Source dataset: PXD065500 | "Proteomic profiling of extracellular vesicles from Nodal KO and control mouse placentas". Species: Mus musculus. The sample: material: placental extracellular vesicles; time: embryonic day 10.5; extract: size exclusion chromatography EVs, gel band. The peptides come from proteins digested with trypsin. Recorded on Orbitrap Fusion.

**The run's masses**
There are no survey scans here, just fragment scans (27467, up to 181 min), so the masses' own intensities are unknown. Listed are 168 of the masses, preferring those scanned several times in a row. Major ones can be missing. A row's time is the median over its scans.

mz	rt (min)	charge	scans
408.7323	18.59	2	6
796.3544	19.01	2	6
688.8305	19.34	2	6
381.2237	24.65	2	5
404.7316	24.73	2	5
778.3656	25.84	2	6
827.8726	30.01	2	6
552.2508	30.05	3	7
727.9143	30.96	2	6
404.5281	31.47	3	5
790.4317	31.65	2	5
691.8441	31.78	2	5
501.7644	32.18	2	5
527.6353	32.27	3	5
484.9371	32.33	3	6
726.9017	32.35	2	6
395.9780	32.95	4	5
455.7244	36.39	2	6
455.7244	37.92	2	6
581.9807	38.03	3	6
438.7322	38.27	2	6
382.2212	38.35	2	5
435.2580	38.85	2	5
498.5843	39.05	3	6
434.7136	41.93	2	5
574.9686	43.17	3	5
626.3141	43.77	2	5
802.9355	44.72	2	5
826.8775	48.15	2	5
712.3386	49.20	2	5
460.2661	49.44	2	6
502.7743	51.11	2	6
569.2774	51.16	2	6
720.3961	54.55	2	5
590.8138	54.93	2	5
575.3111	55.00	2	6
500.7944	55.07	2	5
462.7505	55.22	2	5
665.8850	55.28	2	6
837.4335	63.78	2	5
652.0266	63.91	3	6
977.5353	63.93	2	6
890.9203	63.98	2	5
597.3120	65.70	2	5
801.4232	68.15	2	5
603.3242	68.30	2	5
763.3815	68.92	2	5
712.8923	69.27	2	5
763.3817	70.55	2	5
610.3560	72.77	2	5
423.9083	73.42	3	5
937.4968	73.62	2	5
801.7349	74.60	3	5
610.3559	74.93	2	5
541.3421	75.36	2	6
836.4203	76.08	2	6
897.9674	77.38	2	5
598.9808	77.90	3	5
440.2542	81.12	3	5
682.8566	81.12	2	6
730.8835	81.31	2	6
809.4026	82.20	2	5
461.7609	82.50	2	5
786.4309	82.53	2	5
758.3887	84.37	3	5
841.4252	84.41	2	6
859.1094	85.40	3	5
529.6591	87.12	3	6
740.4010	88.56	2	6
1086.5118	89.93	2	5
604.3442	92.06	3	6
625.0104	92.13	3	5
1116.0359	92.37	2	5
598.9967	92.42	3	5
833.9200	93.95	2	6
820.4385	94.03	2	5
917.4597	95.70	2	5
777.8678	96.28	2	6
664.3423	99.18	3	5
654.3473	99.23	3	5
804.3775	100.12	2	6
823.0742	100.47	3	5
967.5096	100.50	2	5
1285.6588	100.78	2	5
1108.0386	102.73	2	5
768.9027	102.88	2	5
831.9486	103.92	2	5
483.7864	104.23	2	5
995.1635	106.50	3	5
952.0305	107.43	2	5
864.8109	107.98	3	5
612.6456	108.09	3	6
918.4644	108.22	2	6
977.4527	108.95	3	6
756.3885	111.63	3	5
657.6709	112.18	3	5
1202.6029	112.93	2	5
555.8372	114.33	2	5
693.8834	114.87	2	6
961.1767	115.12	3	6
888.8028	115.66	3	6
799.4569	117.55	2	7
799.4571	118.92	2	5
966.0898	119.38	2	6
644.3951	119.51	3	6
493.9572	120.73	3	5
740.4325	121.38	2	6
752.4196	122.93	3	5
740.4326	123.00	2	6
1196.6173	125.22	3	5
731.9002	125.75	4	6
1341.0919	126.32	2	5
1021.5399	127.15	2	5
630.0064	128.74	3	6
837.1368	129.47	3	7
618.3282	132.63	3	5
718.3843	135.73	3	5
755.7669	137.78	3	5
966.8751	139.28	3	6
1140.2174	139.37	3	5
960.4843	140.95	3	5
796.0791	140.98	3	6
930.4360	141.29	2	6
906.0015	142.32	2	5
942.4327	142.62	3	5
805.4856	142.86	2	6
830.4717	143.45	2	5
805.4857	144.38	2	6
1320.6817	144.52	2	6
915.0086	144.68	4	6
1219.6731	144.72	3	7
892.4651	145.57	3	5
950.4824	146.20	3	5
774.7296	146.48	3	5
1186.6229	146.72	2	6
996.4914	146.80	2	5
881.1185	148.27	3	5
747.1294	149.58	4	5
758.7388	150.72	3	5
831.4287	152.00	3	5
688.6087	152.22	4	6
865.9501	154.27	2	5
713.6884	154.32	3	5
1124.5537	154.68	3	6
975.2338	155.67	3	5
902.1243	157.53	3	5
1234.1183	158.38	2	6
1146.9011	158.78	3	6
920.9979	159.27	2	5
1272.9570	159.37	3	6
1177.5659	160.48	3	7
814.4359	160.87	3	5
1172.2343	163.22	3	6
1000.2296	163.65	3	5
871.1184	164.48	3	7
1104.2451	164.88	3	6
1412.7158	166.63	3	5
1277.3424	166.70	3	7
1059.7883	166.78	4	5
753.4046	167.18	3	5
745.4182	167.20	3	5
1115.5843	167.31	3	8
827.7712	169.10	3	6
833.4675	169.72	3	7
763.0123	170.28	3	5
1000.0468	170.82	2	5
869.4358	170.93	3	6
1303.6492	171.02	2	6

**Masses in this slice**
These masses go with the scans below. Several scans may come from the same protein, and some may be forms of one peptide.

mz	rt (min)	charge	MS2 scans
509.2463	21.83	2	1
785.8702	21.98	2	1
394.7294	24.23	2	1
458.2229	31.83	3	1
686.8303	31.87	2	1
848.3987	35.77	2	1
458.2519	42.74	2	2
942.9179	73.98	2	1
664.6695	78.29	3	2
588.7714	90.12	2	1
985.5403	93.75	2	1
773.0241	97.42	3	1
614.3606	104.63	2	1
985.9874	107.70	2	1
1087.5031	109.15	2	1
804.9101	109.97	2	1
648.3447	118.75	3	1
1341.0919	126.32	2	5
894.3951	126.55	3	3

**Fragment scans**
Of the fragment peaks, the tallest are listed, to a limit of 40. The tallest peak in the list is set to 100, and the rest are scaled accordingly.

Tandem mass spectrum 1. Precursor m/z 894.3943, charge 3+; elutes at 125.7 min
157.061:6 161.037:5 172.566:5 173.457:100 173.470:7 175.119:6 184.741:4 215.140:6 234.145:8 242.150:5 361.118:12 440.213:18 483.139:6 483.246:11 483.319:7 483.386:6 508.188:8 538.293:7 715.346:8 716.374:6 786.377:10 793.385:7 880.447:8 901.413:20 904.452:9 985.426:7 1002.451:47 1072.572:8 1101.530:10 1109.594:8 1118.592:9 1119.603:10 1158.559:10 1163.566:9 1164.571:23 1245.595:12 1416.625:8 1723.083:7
Peptide call: AC[+58.0055]QFPVSLLEEC[+58.0055]SGVTDANFGYSK
Assignment confidence: 0.90
Source protein: Sodium/potassium-transporting ATPase subunit beta-3 (Atp1b3, P97370)
Peak identities:
234.145 → y2+
361.118 → b3+
508.188 → b4+
715.346 → y6+
786.377 → y7+
901.413 → y8+
904.452 → b8+
985.426 → y9-NH3+
1002.451 → y9+
1101.530 → y10+
1158.559 → y11+
1245.595 → y12+

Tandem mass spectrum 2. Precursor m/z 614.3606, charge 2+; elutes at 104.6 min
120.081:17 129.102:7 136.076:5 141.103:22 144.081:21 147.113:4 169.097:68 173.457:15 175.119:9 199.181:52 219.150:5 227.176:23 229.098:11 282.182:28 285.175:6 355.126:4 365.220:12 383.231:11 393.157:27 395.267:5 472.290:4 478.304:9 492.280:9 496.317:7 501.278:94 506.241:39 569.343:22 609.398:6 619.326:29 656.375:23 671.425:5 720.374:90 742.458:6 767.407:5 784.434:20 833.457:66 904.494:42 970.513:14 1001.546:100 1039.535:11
Peptide call: LLPAITILGC[+58.0055]R
Assignment confidence: 0.90
Source protein: Mannose-1-phosphate guanylyltransferase regulatory subunit alpha (Gmppa, Q922H4)
Peak identities:
141.103 → int PA-CO
169.097 → int PA
175.119 → y1+
199.181 → a2+
227.176 → b2+
282.182 → int LPA
383.231 → int PAIT
393.157 → y3+
395.267 → b4+
496.317 → int PAITI
501.278 → y9++
506.241 → y4+
609.398 → b6+
619.326 → y5+
720.374 → y6+
833.457 → y7+
904.494 → y8+
1001.546 → y9+

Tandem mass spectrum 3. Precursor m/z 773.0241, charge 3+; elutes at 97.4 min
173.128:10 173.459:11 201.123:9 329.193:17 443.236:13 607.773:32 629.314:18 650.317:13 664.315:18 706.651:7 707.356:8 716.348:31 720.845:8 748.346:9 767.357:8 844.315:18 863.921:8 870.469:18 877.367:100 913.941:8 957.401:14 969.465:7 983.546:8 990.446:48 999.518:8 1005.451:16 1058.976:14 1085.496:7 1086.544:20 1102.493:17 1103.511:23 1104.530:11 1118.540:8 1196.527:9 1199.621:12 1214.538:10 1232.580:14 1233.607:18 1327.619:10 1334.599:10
Peptide call: LSC[+58.0055]ETHDLKEIIC[+58.0055]SWNPGR
Assignment confidence: 0.90
Source protein: Leukemia inhibitory factor receptor (Lifr, P42703)
Peak identities:
173.128 → a2+
201.123 → b2+
329.193 → y3+
443.236 → y4+
607.773 → b10++
629.314 → y5+
664.315 → b11++
716.348 → y6+
767.357 → parent-NH3+++
844.315 → b7+
877.367 → y7+
913.941 → y15++
957.401 → b8+
969.465 → y16-H2O++
990.446 → y8+
1058.976 → y17++
1085.496 → b9+
1102.493 → y18++
1196.527 → b10-H2O+
1214.538 → b10+
1232.580 → y10+
1327.619 → b11+
Apparently also in the isolation window: IRELETQISELQEDLESER/3 at m/z 773.06, with y6+ 748.346, b7+ 870.469, b8+ 983.546, y8+ 1005.451, y9+ 1118.540, b10+ 1199.621, y11+ 1334.599

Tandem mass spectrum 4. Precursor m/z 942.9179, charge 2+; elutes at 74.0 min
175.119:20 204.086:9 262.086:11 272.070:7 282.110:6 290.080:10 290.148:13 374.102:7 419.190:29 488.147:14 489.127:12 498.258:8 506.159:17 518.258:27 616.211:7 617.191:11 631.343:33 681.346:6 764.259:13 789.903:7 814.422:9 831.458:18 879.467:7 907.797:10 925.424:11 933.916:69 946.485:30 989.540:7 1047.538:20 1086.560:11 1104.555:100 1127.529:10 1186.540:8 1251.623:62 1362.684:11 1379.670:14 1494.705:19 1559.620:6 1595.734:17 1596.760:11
Peptide call: QC[+58.0055]TDQFGTDTVLVEDR
Assignment confidence: 0.90
Source protein: Glycosaminoglycan xylosylkinase (Fam20b, Q8VCS3)
Peak identities:
175.119 → y1+
262.086 → a2+
272.070 → b2-H2O+
290.080 → b2+
290.148 → y2+
374.102 → b3-NH3+
419.190 → y3+
488.147 → b4-H2O+
489.127 → b4-NH3+
506.159 → b4+
518.258 → y4+
616.211 → b5-H2O+
617.191 → b5-NH3+
631.343 → y5+
681.346 → y12-H2O++
764.259 → b6-NH3+
814.422 → y7-NH3+
831.458 → y7+
933.916 → parent-H2O++
946.485 → y8+
1047.538 → y9+
1104.555 → y10+
1251.623 → y11+
1379.670 → y12+
1494.705 → y13+

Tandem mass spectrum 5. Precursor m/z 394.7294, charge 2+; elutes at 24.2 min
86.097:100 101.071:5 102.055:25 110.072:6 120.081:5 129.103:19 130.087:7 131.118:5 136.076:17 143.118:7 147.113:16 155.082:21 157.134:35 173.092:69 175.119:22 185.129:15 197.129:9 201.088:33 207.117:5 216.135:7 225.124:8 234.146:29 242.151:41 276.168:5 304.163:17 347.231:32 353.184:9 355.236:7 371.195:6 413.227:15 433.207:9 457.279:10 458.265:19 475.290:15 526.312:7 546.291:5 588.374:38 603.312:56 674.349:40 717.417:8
Peptide call: AEIQLSK
Assignment confidence: 0.98
Source protein: Leukemia inhibitory factor receptor (Lifr, P42703)
Peak identities:
86.097 → Imm-L/I
101.071 → Imm-Q
102.055 → Imm-E
129.103 → y1-H2O+
130.087 → y1-NH3+
147.113 → y1+
173.092 → a2+
201.088 → b2+
216.135 → y2-H2O+
234.146 → y2+
347.231 → y3+
353.184 → int EIQ-H2O
371.195 → int EIQ
457.279 → y4-H2O+
458.265 → y4-NH3+
475.290 → y4+
588.374 → y5+
717.417 → y6+
Apparently also in the isolation window: LAGIEER/2 at m/z 394.22, with y1+ 175.119, b2+ 185.129, b3+ 242.151, y2+ 304.163, b4+ 355.236, y3+ 433.207, y4+ 546.291, y5+ 603.312, y6+ 674.349

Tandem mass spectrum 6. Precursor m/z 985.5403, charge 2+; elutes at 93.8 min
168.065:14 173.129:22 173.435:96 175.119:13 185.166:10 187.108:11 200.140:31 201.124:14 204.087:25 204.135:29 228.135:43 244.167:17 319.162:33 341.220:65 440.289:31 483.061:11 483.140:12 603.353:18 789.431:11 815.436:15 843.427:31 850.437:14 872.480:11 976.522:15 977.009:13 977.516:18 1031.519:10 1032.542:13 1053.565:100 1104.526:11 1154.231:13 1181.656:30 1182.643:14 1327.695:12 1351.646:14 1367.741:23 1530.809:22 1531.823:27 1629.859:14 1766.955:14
Peptide call: NLIVYWKPLPINEAN[Deamidated]GK
Assignment confidence: 0.98
Source protein: Leukemia inhibitory factor receptor (Lifr, P42703)
Peak identities:
187.108 → y2-NH3+
200.140 → a2+
204.135 → y2+
228.135 → b2+
319.162 → y3+
341.220 → b3+
440.289 → b4+
603.353 → b5+
789.431 → b6+
815.436 → y14++
843.427 → y8+
1053.565 → y10+
1181.656 → y11+
1182.643 → y11+ 13C
1367.741 → y12+
1530.809 → y13+
1531.823 → y13+ 13C
1629.859 → y14+
1766.955 → b15+

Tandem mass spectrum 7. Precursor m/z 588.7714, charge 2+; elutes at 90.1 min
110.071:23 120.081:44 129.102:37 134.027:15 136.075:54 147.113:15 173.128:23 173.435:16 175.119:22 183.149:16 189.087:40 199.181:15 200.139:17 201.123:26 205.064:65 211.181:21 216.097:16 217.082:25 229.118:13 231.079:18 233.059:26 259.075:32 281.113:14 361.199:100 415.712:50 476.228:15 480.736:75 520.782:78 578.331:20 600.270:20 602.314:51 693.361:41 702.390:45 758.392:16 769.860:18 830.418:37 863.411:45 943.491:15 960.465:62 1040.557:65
Peptide call: SEPC[+58.0055]LLDWR
Assignment confidence: 0.90
Source protein: Leukemia inhibitory factor receptor (Lifr, P42703)
Peak identities:
175.119 → y1+
189.087 → a2+
217.082 → b2+
361.199 → y2+
476.228 → y3+
480.736 → y7++
600.270 → int PC[+58.0055]LLD
702.390 → y5+
863.411 → y6+
960.465 → y7+

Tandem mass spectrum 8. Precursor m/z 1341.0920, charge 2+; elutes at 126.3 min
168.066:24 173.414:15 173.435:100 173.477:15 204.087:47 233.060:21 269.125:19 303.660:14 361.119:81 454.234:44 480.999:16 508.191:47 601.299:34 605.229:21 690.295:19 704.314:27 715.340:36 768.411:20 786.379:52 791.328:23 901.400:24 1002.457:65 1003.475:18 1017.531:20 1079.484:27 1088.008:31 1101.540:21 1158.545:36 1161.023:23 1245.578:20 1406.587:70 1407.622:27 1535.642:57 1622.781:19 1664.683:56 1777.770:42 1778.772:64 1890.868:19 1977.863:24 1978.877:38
Same neutral mass as scan 1, in a different charge state. Recurring here: that scan's b4+, y6+, y7+, y8+, y9+, y10+, y11+ and y12+.
Peptide call: AC[+58.0055]QFPVSLLEEC[+58.0055]SGVTDANFGYSK
Assignment confidence: 0.90
Source protein: Sodium/potassium-transporting ATPase subunit beta-3 (Atp1b3, P97370)
Peak identities:
233.060 → b2+
361.119 → b3+
454.234 → y4+
508.191 → b4+
601.299 → y5+
605.229 → b5+
704.314 → b6+
715.340 → y6+
786.379 → y7+
791.328 → b7+
901.400 → y8+
1002.457 → y9+
1003.475 → y9+ 13C
1017.531 → b9+
1101.540 → y10+
1158.545 → y11+
1161.023 → y21++
1245.578 → y12+
1406.587 → y13+
1535.642 → y14+
1664.683 → y15+
1777.770 → y16+
1778.772 → y16+ 13C
1890.868 → y17+
1977.863 → y18+
1978.877 → y18+ 13C

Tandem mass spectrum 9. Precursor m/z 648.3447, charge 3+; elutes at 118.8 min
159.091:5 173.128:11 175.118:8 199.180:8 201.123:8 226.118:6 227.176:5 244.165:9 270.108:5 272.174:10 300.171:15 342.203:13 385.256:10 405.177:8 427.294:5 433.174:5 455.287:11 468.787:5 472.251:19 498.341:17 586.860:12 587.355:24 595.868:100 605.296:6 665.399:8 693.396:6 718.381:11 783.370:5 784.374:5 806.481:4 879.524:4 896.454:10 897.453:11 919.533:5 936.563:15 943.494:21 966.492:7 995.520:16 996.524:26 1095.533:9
Peptide call: IIDLIPDGYPQISC[+58.0055]LPK
Assignment confidence: 0.90
Source protein: Sodium/potassium-transporting ATPase subunit beta-3 (Atp1b3, P97370)
Peak identities:
199.180 → a2+
227.176 → b2+
244.165 → y2+
270.108 → int PDG
342.203 → b3+
427.294 → a4+
433.174 → int PDGY
455.287 → b4+
472.251 → y8++
605.296 → y5+
718.381 → y6+
943.494 → y8+

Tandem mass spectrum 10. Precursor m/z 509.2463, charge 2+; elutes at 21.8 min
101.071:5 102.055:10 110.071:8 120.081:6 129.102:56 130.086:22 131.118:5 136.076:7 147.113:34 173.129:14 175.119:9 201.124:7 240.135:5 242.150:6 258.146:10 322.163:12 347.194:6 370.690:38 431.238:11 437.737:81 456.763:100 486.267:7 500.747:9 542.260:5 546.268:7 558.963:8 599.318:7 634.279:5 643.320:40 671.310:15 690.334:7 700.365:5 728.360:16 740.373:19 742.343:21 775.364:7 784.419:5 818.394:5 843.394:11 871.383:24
Peptide call: QDDIAQAEK
Assignment confidence: 0.99
Source protein: OTU domain-containing protein 7A (Otud7a, Q8R554)
Peak identities:
101.071 → a1+
102.055 → Imm-E
129.102 → y1-H2O+
130.086 → y1-NH3+
147.113 → y1+
258.146 → y2-H2O+
347.194 → y3+
500.747 → parent-NH3++
671.310 → b6+
742.343 → b7+
843.394 → a8+
871.383 → b8+

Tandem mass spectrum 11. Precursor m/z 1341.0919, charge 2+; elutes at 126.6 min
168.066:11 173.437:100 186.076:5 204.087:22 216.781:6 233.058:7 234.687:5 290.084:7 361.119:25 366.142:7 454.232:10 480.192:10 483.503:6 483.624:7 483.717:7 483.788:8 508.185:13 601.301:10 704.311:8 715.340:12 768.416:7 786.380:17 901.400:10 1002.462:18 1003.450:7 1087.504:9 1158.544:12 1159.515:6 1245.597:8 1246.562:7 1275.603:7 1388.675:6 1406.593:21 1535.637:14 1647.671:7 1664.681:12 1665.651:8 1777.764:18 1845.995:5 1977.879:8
The same precursor as scan 8 and at about the same time. Recurring here: that scan's y8+, y9+, y11+, y13+, y14+, y15+, y16+ and y18+.
Peptide call: AC[+58.0055]QFPVSLLEEC[+58.0055]SGVTDANFGYSK
Assignment confidence: 0.90
Source protein: Sodium/potassium-transporting ATPase subunit beta-3 (Atp1b3, P97370)
Peak identities:
233.058 → b2+
290.084 → int C[+58.0055]Q
361.119 → b3+
454.232 → y4+
480.192 → a4+
508.185 → b4+
601.301 → y5+
704.311 → b6+
715.340 → y6+
786.380 → y7+
901.400 → y8+
1002.462 → y9+
1003.450 → y9+ 13C
1087.504 → y20++
1158.544 → y11+
1275.603 → b11+
1406.593 → y13+
1535.637 → y14+
1664.681 → y15+
1777.764 → y16+
1977.879 → y18+

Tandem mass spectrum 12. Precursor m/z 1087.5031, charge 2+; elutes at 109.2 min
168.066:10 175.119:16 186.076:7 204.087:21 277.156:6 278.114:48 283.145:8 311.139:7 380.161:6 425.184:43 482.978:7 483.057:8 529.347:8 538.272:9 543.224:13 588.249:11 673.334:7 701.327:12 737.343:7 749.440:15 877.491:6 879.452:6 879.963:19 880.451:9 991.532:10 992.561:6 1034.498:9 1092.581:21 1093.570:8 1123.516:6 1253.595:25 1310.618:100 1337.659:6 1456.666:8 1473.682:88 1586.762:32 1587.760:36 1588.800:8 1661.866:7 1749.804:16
Peptide call: YNFYLYGC[+58.0055]TNQGYQLLR
Assignment confidence: 0.90
Source protein: Leukemia inhibitory factor receptor (Lifr, P42703)
Peak identities:
175.119 → y1+
277.156 → int YL
278.114 → b2+
283.145 → int FY-CO
311.139 → int FY
425.184 → b3+
529.347 → y4+
538.272 → int NFYL
588.249 → b4+
673.334 → a5+
701.327 → b5+
737.343 → y12++
877.491 → y7+
991.532 → y8+
1092.581 → y9+
1093.570 → y9+ 13C
1253.595 → y10+
1310.618 → y11+
1456.666 → y12-NH3+
1473.682 → y12+
1586.762 → y13+
1587.760 → y13+ 13C

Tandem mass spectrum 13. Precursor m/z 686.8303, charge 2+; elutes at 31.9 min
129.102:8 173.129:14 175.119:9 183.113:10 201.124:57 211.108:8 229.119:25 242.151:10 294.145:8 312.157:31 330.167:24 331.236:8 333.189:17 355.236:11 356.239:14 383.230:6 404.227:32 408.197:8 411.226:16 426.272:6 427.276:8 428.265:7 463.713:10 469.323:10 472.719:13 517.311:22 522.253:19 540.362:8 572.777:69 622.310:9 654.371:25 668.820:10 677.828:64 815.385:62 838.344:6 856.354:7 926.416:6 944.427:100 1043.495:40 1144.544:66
Peptide call: EVTVEC[+58.0055]HIAGTR
Assignment confidence: 0.90
Source protein: Sodium/potassium-transporting ATPase subunit beta-3 (Atp1b3, P97370)
Peak identities:
175.119 → y1+
201.124 → a2+
211.108 → b2-H2O+
229.119 → b2+
242.151 → int IAG
312.157 → b3-H2O+
330.167 → b3+
333.189 → y3+
404.227 → y4+
408.197 → y7++
411.226 → b4-H2O+
463.713 → y8-H2O++
472.719 → y8++
517.311 → y5+
522.253 → y9++
572.777 → y10++
622.310 → y11++
654.371 → y6+
677.828 → parent-H2O++
815.385 → y7+
838.344 → b7-H2O+
856.354 → b7+
926.416 → y8-H2O+
944.427 → y8+
1043.495 → y9+
1144.544 → y10+

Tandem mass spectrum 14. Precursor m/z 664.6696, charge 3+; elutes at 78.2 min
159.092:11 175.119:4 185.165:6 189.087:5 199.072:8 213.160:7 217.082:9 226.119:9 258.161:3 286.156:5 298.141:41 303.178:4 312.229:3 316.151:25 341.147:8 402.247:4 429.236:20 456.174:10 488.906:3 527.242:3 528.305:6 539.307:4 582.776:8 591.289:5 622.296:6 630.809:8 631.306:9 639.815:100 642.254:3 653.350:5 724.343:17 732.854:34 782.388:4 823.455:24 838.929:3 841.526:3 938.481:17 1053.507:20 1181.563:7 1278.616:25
Peptide call: unidentified

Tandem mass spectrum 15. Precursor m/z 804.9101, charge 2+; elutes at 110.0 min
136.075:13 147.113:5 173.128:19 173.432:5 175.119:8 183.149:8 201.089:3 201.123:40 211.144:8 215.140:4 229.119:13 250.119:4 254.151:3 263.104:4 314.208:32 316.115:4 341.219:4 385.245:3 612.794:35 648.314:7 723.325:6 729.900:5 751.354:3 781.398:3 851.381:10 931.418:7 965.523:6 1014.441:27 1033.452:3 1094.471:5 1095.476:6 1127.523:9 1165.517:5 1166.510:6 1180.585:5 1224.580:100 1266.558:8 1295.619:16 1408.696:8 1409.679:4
Peptide call: SILAPLYQC[+58.0055]C[+58.0055]IIR
Assignment confidence: 0.90
Source protein: Glycosaminoglycan xylosylkinase (Fam20b, Q8VCS3)
Peak identities:
136.075 → Imm-Y
173.128 → a2+
175.119 → y1+
183.149 → int PL-CO
201.123 → b2+
211.144 → int PL
314.208 → b3+
385.245 → b4+
612.794 → y9++
648.314 → y10++
723.325 → y5+
851.381 → y6+
1014.441 → y7+
1127.523 → y8+
1224.580 → y9+
1295.619 → y10+
1408.696 → y11+
1409.679 → y11+ 13C

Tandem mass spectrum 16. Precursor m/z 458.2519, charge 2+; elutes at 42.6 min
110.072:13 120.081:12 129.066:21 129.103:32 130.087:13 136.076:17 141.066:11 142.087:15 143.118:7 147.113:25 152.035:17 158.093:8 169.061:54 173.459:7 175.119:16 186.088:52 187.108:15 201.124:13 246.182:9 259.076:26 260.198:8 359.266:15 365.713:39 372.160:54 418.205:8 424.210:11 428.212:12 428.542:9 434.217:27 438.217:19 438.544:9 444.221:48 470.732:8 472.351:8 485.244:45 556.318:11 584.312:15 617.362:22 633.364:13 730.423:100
Peptide call: GQPC[+58.0055]ILVK
Assignment confidence: 0.90
Source protein: Sodium/potassium-transporting ATPase subunit beta-3 (Atp1b3, P97370)
Peak identities:
129.103 → y1-H2O+
130.087 → y1-NH3+
147.113 → y1+
158.093 → a2+
169.061 → b2-NH3+
186.088 → b2+
246.182 → y2+
359.266 → y3+
365.713 → y6++
372.160 → int PC[+58.0055]I
472.351 → y4+
485.244 → int PC[+58.0055]IL
584.312 → int PC[+58.0055]ILV
633.364 → y5+
730.423 → y6+

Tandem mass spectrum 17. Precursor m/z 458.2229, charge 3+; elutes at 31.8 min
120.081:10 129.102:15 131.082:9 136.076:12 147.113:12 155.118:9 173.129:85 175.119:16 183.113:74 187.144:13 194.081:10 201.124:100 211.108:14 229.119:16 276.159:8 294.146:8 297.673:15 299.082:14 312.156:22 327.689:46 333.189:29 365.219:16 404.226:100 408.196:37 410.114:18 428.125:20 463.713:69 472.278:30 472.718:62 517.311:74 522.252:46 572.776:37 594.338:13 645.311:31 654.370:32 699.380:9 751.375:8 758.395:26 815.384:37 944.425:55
The same neutral mass as scan 13, at another charge and at about the same time. Shared peaks include scan 13's y5+, y6+, y7+, y7++, y8+, y8++, y9++ and y10++.
Peptide call: EVTVEC[+58.0055]HIAGTR
Assignment confidence: 0.90
Source protein: Sodium/potassium-transporting ATPase subunit beta-3 (Atp1b3, P97370)
Peak identities:
175.119 → y1+
201.124 → a2+
211.108 → b2-H2O+
229.119 → b2+
299.082 → int C[+58.0055]H
312.156 → b3-H2O+
327.689 → y6++
333.189 → y3+
404.226 → y4+
408.196 → y7++
410.114 → int EC[+58.0055]H-H2O
428.125 → int EC[+58.0055]H
463.713 → y8-H2O++
472.718 → y8++
517.311 → y5+
522.252 → y9++
572.776 → y10++
654.370 → y6+
815.384 → y7+
944.425 → y8+

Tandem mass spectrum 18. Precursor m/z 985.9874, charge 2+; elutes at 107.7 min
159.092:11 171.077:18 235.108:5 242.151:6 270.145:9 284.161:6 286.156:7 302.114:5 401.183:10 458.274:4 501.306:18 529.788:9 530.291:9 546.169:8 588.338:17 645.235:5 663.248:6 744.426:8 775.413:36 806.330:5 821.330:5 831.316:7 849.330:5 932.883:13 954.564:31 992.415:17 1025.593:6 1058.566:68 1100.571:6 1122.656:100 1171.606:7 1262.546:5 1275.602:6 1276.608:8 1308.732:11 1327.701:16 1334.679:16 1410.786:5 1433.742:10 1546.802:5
Peptide call: VWDC[+58.0055]TWPAPLGVSPGTVK
Assignment confidence: 0.90
Source protein: Leukemia inhibitory factor receptor (Lifr, P42703)
Peak identities:
159.092 → Imm-W
284.161 → int VSP
286.156 → b2+
302.114 → int WD
401.183 → b3+
501.306 → y5+
588.338 → y6+
645.235 → b5-H2O+
663.248 → b5+
744.426 → y8+
821.330 → a6+
831.316 → b6-H2O+
849.330 → b6+
954.564 → y10+
1025.593 → y11+
1122.656 → y12+
1308.732 → y13+

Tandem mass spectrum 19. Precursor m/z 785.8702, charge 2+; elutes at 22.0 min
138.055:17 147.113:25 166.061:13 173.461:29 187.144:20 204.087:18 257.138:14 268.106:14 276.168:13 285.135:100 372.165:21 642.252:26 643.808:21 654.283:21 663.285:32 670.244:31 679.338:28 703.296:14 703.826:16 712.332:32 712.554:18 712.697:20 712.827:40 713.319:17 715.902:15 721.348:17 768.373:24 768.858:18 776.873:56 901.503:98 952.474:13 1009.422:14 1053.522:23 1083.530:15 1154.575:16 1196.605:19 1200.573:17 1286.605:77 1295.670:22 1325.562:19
Peptide call: FHSC[+58.0055]HPLETTNVK
Assignment confidence: 0.90
Source protein: Leukemia inhibitory factor receptor (Lifr, P42703)
Peak identities:
147.113 → y1+
257.138 → a2+
285.135 → b2+
372.165 → b3+
642.252 → a5+
643.808 → y11++
654.283 → b11-H2O++
663.285 → b11++
670.244 → b5+
712.332 → y12++
712.827 → b12++
713.319 → b12++ 13C
776.873 → parent-H2O++
901.503 → y8+
1009.422 → b8+
1286.605 → y11+
1325.562 → b11+

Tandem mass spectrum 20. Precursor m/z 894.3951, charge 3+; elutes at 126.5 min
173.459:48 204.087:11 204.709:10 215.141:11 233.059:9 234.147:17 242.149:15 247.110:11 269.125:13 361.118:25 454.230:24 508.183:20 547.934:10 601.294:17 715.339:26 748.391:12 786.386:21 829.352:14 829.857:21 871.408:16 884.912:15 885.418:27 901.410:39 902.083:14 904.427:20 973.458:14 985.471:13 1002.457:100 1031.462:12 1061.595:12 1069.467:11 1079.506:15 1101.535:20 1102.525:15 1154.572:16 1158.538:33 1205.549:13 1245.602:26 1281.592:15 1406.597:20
The same precursor as scan 1. Shared peaks include scan 1's y2+, y6+, y7+, y8+, y9+, y10+, y11+ and y12+.
Peptide call: AC[+58.0055]QFPVSLLEEC[+58.0055]SGVTDANFGYSK
Assignment confidence: 0.90
Source protein: Sodium/potassium-transporting ATPase subunit beta-3 (Atp1b3, P97370)
Peak identities:
233.059 → b2+
234.147 → y2+
361.118 → b3+
454.230 → y4+
508.183 → b4+
601.294 → y5+
715.339 → y6+
786.386 → y7+
901.410 → y8+
904.427 → b8+
1002.457 → y9+
1101.535 → y10+
1102.525 → y10+ 13C
1158.538 → y11+
1245.602 → y12+
1406.597 → y13+

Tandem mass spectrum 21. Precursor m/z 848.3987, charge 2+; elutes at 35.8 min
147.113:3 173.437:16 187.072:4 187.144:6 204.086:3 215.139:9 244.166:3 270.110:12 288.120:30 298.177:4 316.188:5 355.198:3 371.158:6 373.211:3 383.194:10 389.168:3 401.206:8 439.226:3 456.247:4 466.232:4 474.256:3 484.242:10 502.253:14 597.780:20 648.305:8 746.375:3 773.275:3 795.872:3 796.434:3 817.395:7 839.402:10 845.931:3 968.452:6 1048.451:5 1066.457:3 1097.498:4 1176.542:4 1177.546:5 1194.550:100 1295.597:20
Peptide call: ADTLTPEEC[+58.0055]QQFKK
Assignment confidence: 0.90
Source protein: Septin-7 (Septin7, O55131)
Peak identities:
147.113 → y1+
187.072 → b2+
187.144 → int TL-CO
215.139 → int TL
270.110 → b3-H2O+
288.120 → b3+
298.177 → int TLT-H2O
316.188 → int TLT
373.211 → a4+
383.194 → b4-H2O+
401.206 → b4+
474.256 → a5+
484.242 → b5-H2O+
502.253 → b5+
597.780 → y9++
648.305 → y10++
773.275 → int PEEC[+58.0055]QQ
839.402 → y6+
968.452 → y7+
1097.498 → y8+
1176.542 → y9-H2O+
1177.546 → y9-H2O+ 13C
1194.550 → y9+
1295.597 → y10+

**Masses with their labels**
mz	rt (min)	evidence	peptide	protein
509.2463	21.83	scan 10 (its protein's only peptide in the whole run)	QDDIAQAEK	Otud7a (rests on one peptide)
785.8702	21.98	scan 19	FHSC[+58.0055]HPLETTNVK	Lifr
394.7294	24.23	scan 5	AEIQLSK	Lifr
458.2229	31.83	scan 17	EVTVEC[+58.0055]HIAGTR	Atp1b3
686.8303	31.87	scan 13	EVTVEC[+58.0055]HIAGTR	Atp1b3
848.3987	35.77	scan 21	ADTLTPEEC[+58.0055]QQFKK	Septin7
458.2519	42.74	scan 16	GQPC[+58.0055]ILVK	Atp1b3
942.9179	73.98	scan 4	QC[+58.0055]TDQFGTDTVLVEDR	Fam20b
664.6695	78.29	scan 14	no label	-
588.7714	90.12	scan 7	SEPC[+58.0055]LLDWR	Lifr
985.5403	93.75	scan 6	NLIVYWKPLPINEAN[Deamidated]GK	Lifr
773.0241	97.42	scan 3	LSC[+58.0055]ETHDLKEIIC[+58.0055]SWNPGR	Lifr
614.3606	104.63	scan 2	LLPAITILGC[+58.0055]R	Gmppa
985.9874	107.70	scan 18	VWDC[+58.0055]TWPAPLGVSPGTVK	Lifr
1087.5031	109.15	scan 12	YNFYLYGC[+58.0055]TNQGYQLLR	Lifr
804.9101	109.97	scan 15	SILAPLYQC[+58.0055]C[+58.0055]IIR	Fam20b
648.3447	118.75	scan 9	IIDLIPDGYPQISC[+58.0055]LPK	Atp1b3
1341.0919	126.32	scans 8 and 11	AC[+58.0055]QFPVSLLEEC[+58.0055]SGVTDANFGYSK	Atp1b3
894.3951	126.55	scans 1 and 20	AC[+58.0055]QFPVSLLEEC[+58.0055]SGVTDANFGYSK	Atp1b3

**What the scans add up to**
- Scans 1, 8, 9, 11, 13, 16, 17 and 20: 4 peptides of Sodium/potassium-transporting ATPase subunit beta-3 (Atp1b3, P97370). These scans cover residues 143-174, 178-194 and 244-255 of its 278 residues.
- Scans 3, 5, 6, 7, 12, 18 and 19: 7 peptides of Leukemia inhibitory factor receptor (Lifr, P42703). These scans cover residues 60-77, 85-97, 334-352, 546-562, 589-595, 662-670 and 692-708 of its 1092 residues.
- Scans 4 and 15: 2 peptides of Glycosaminoglycan xylosylkinase (Fam20b, Q8VCS3). These scans cover residues 323-335 and 388-403 of its 409 residues.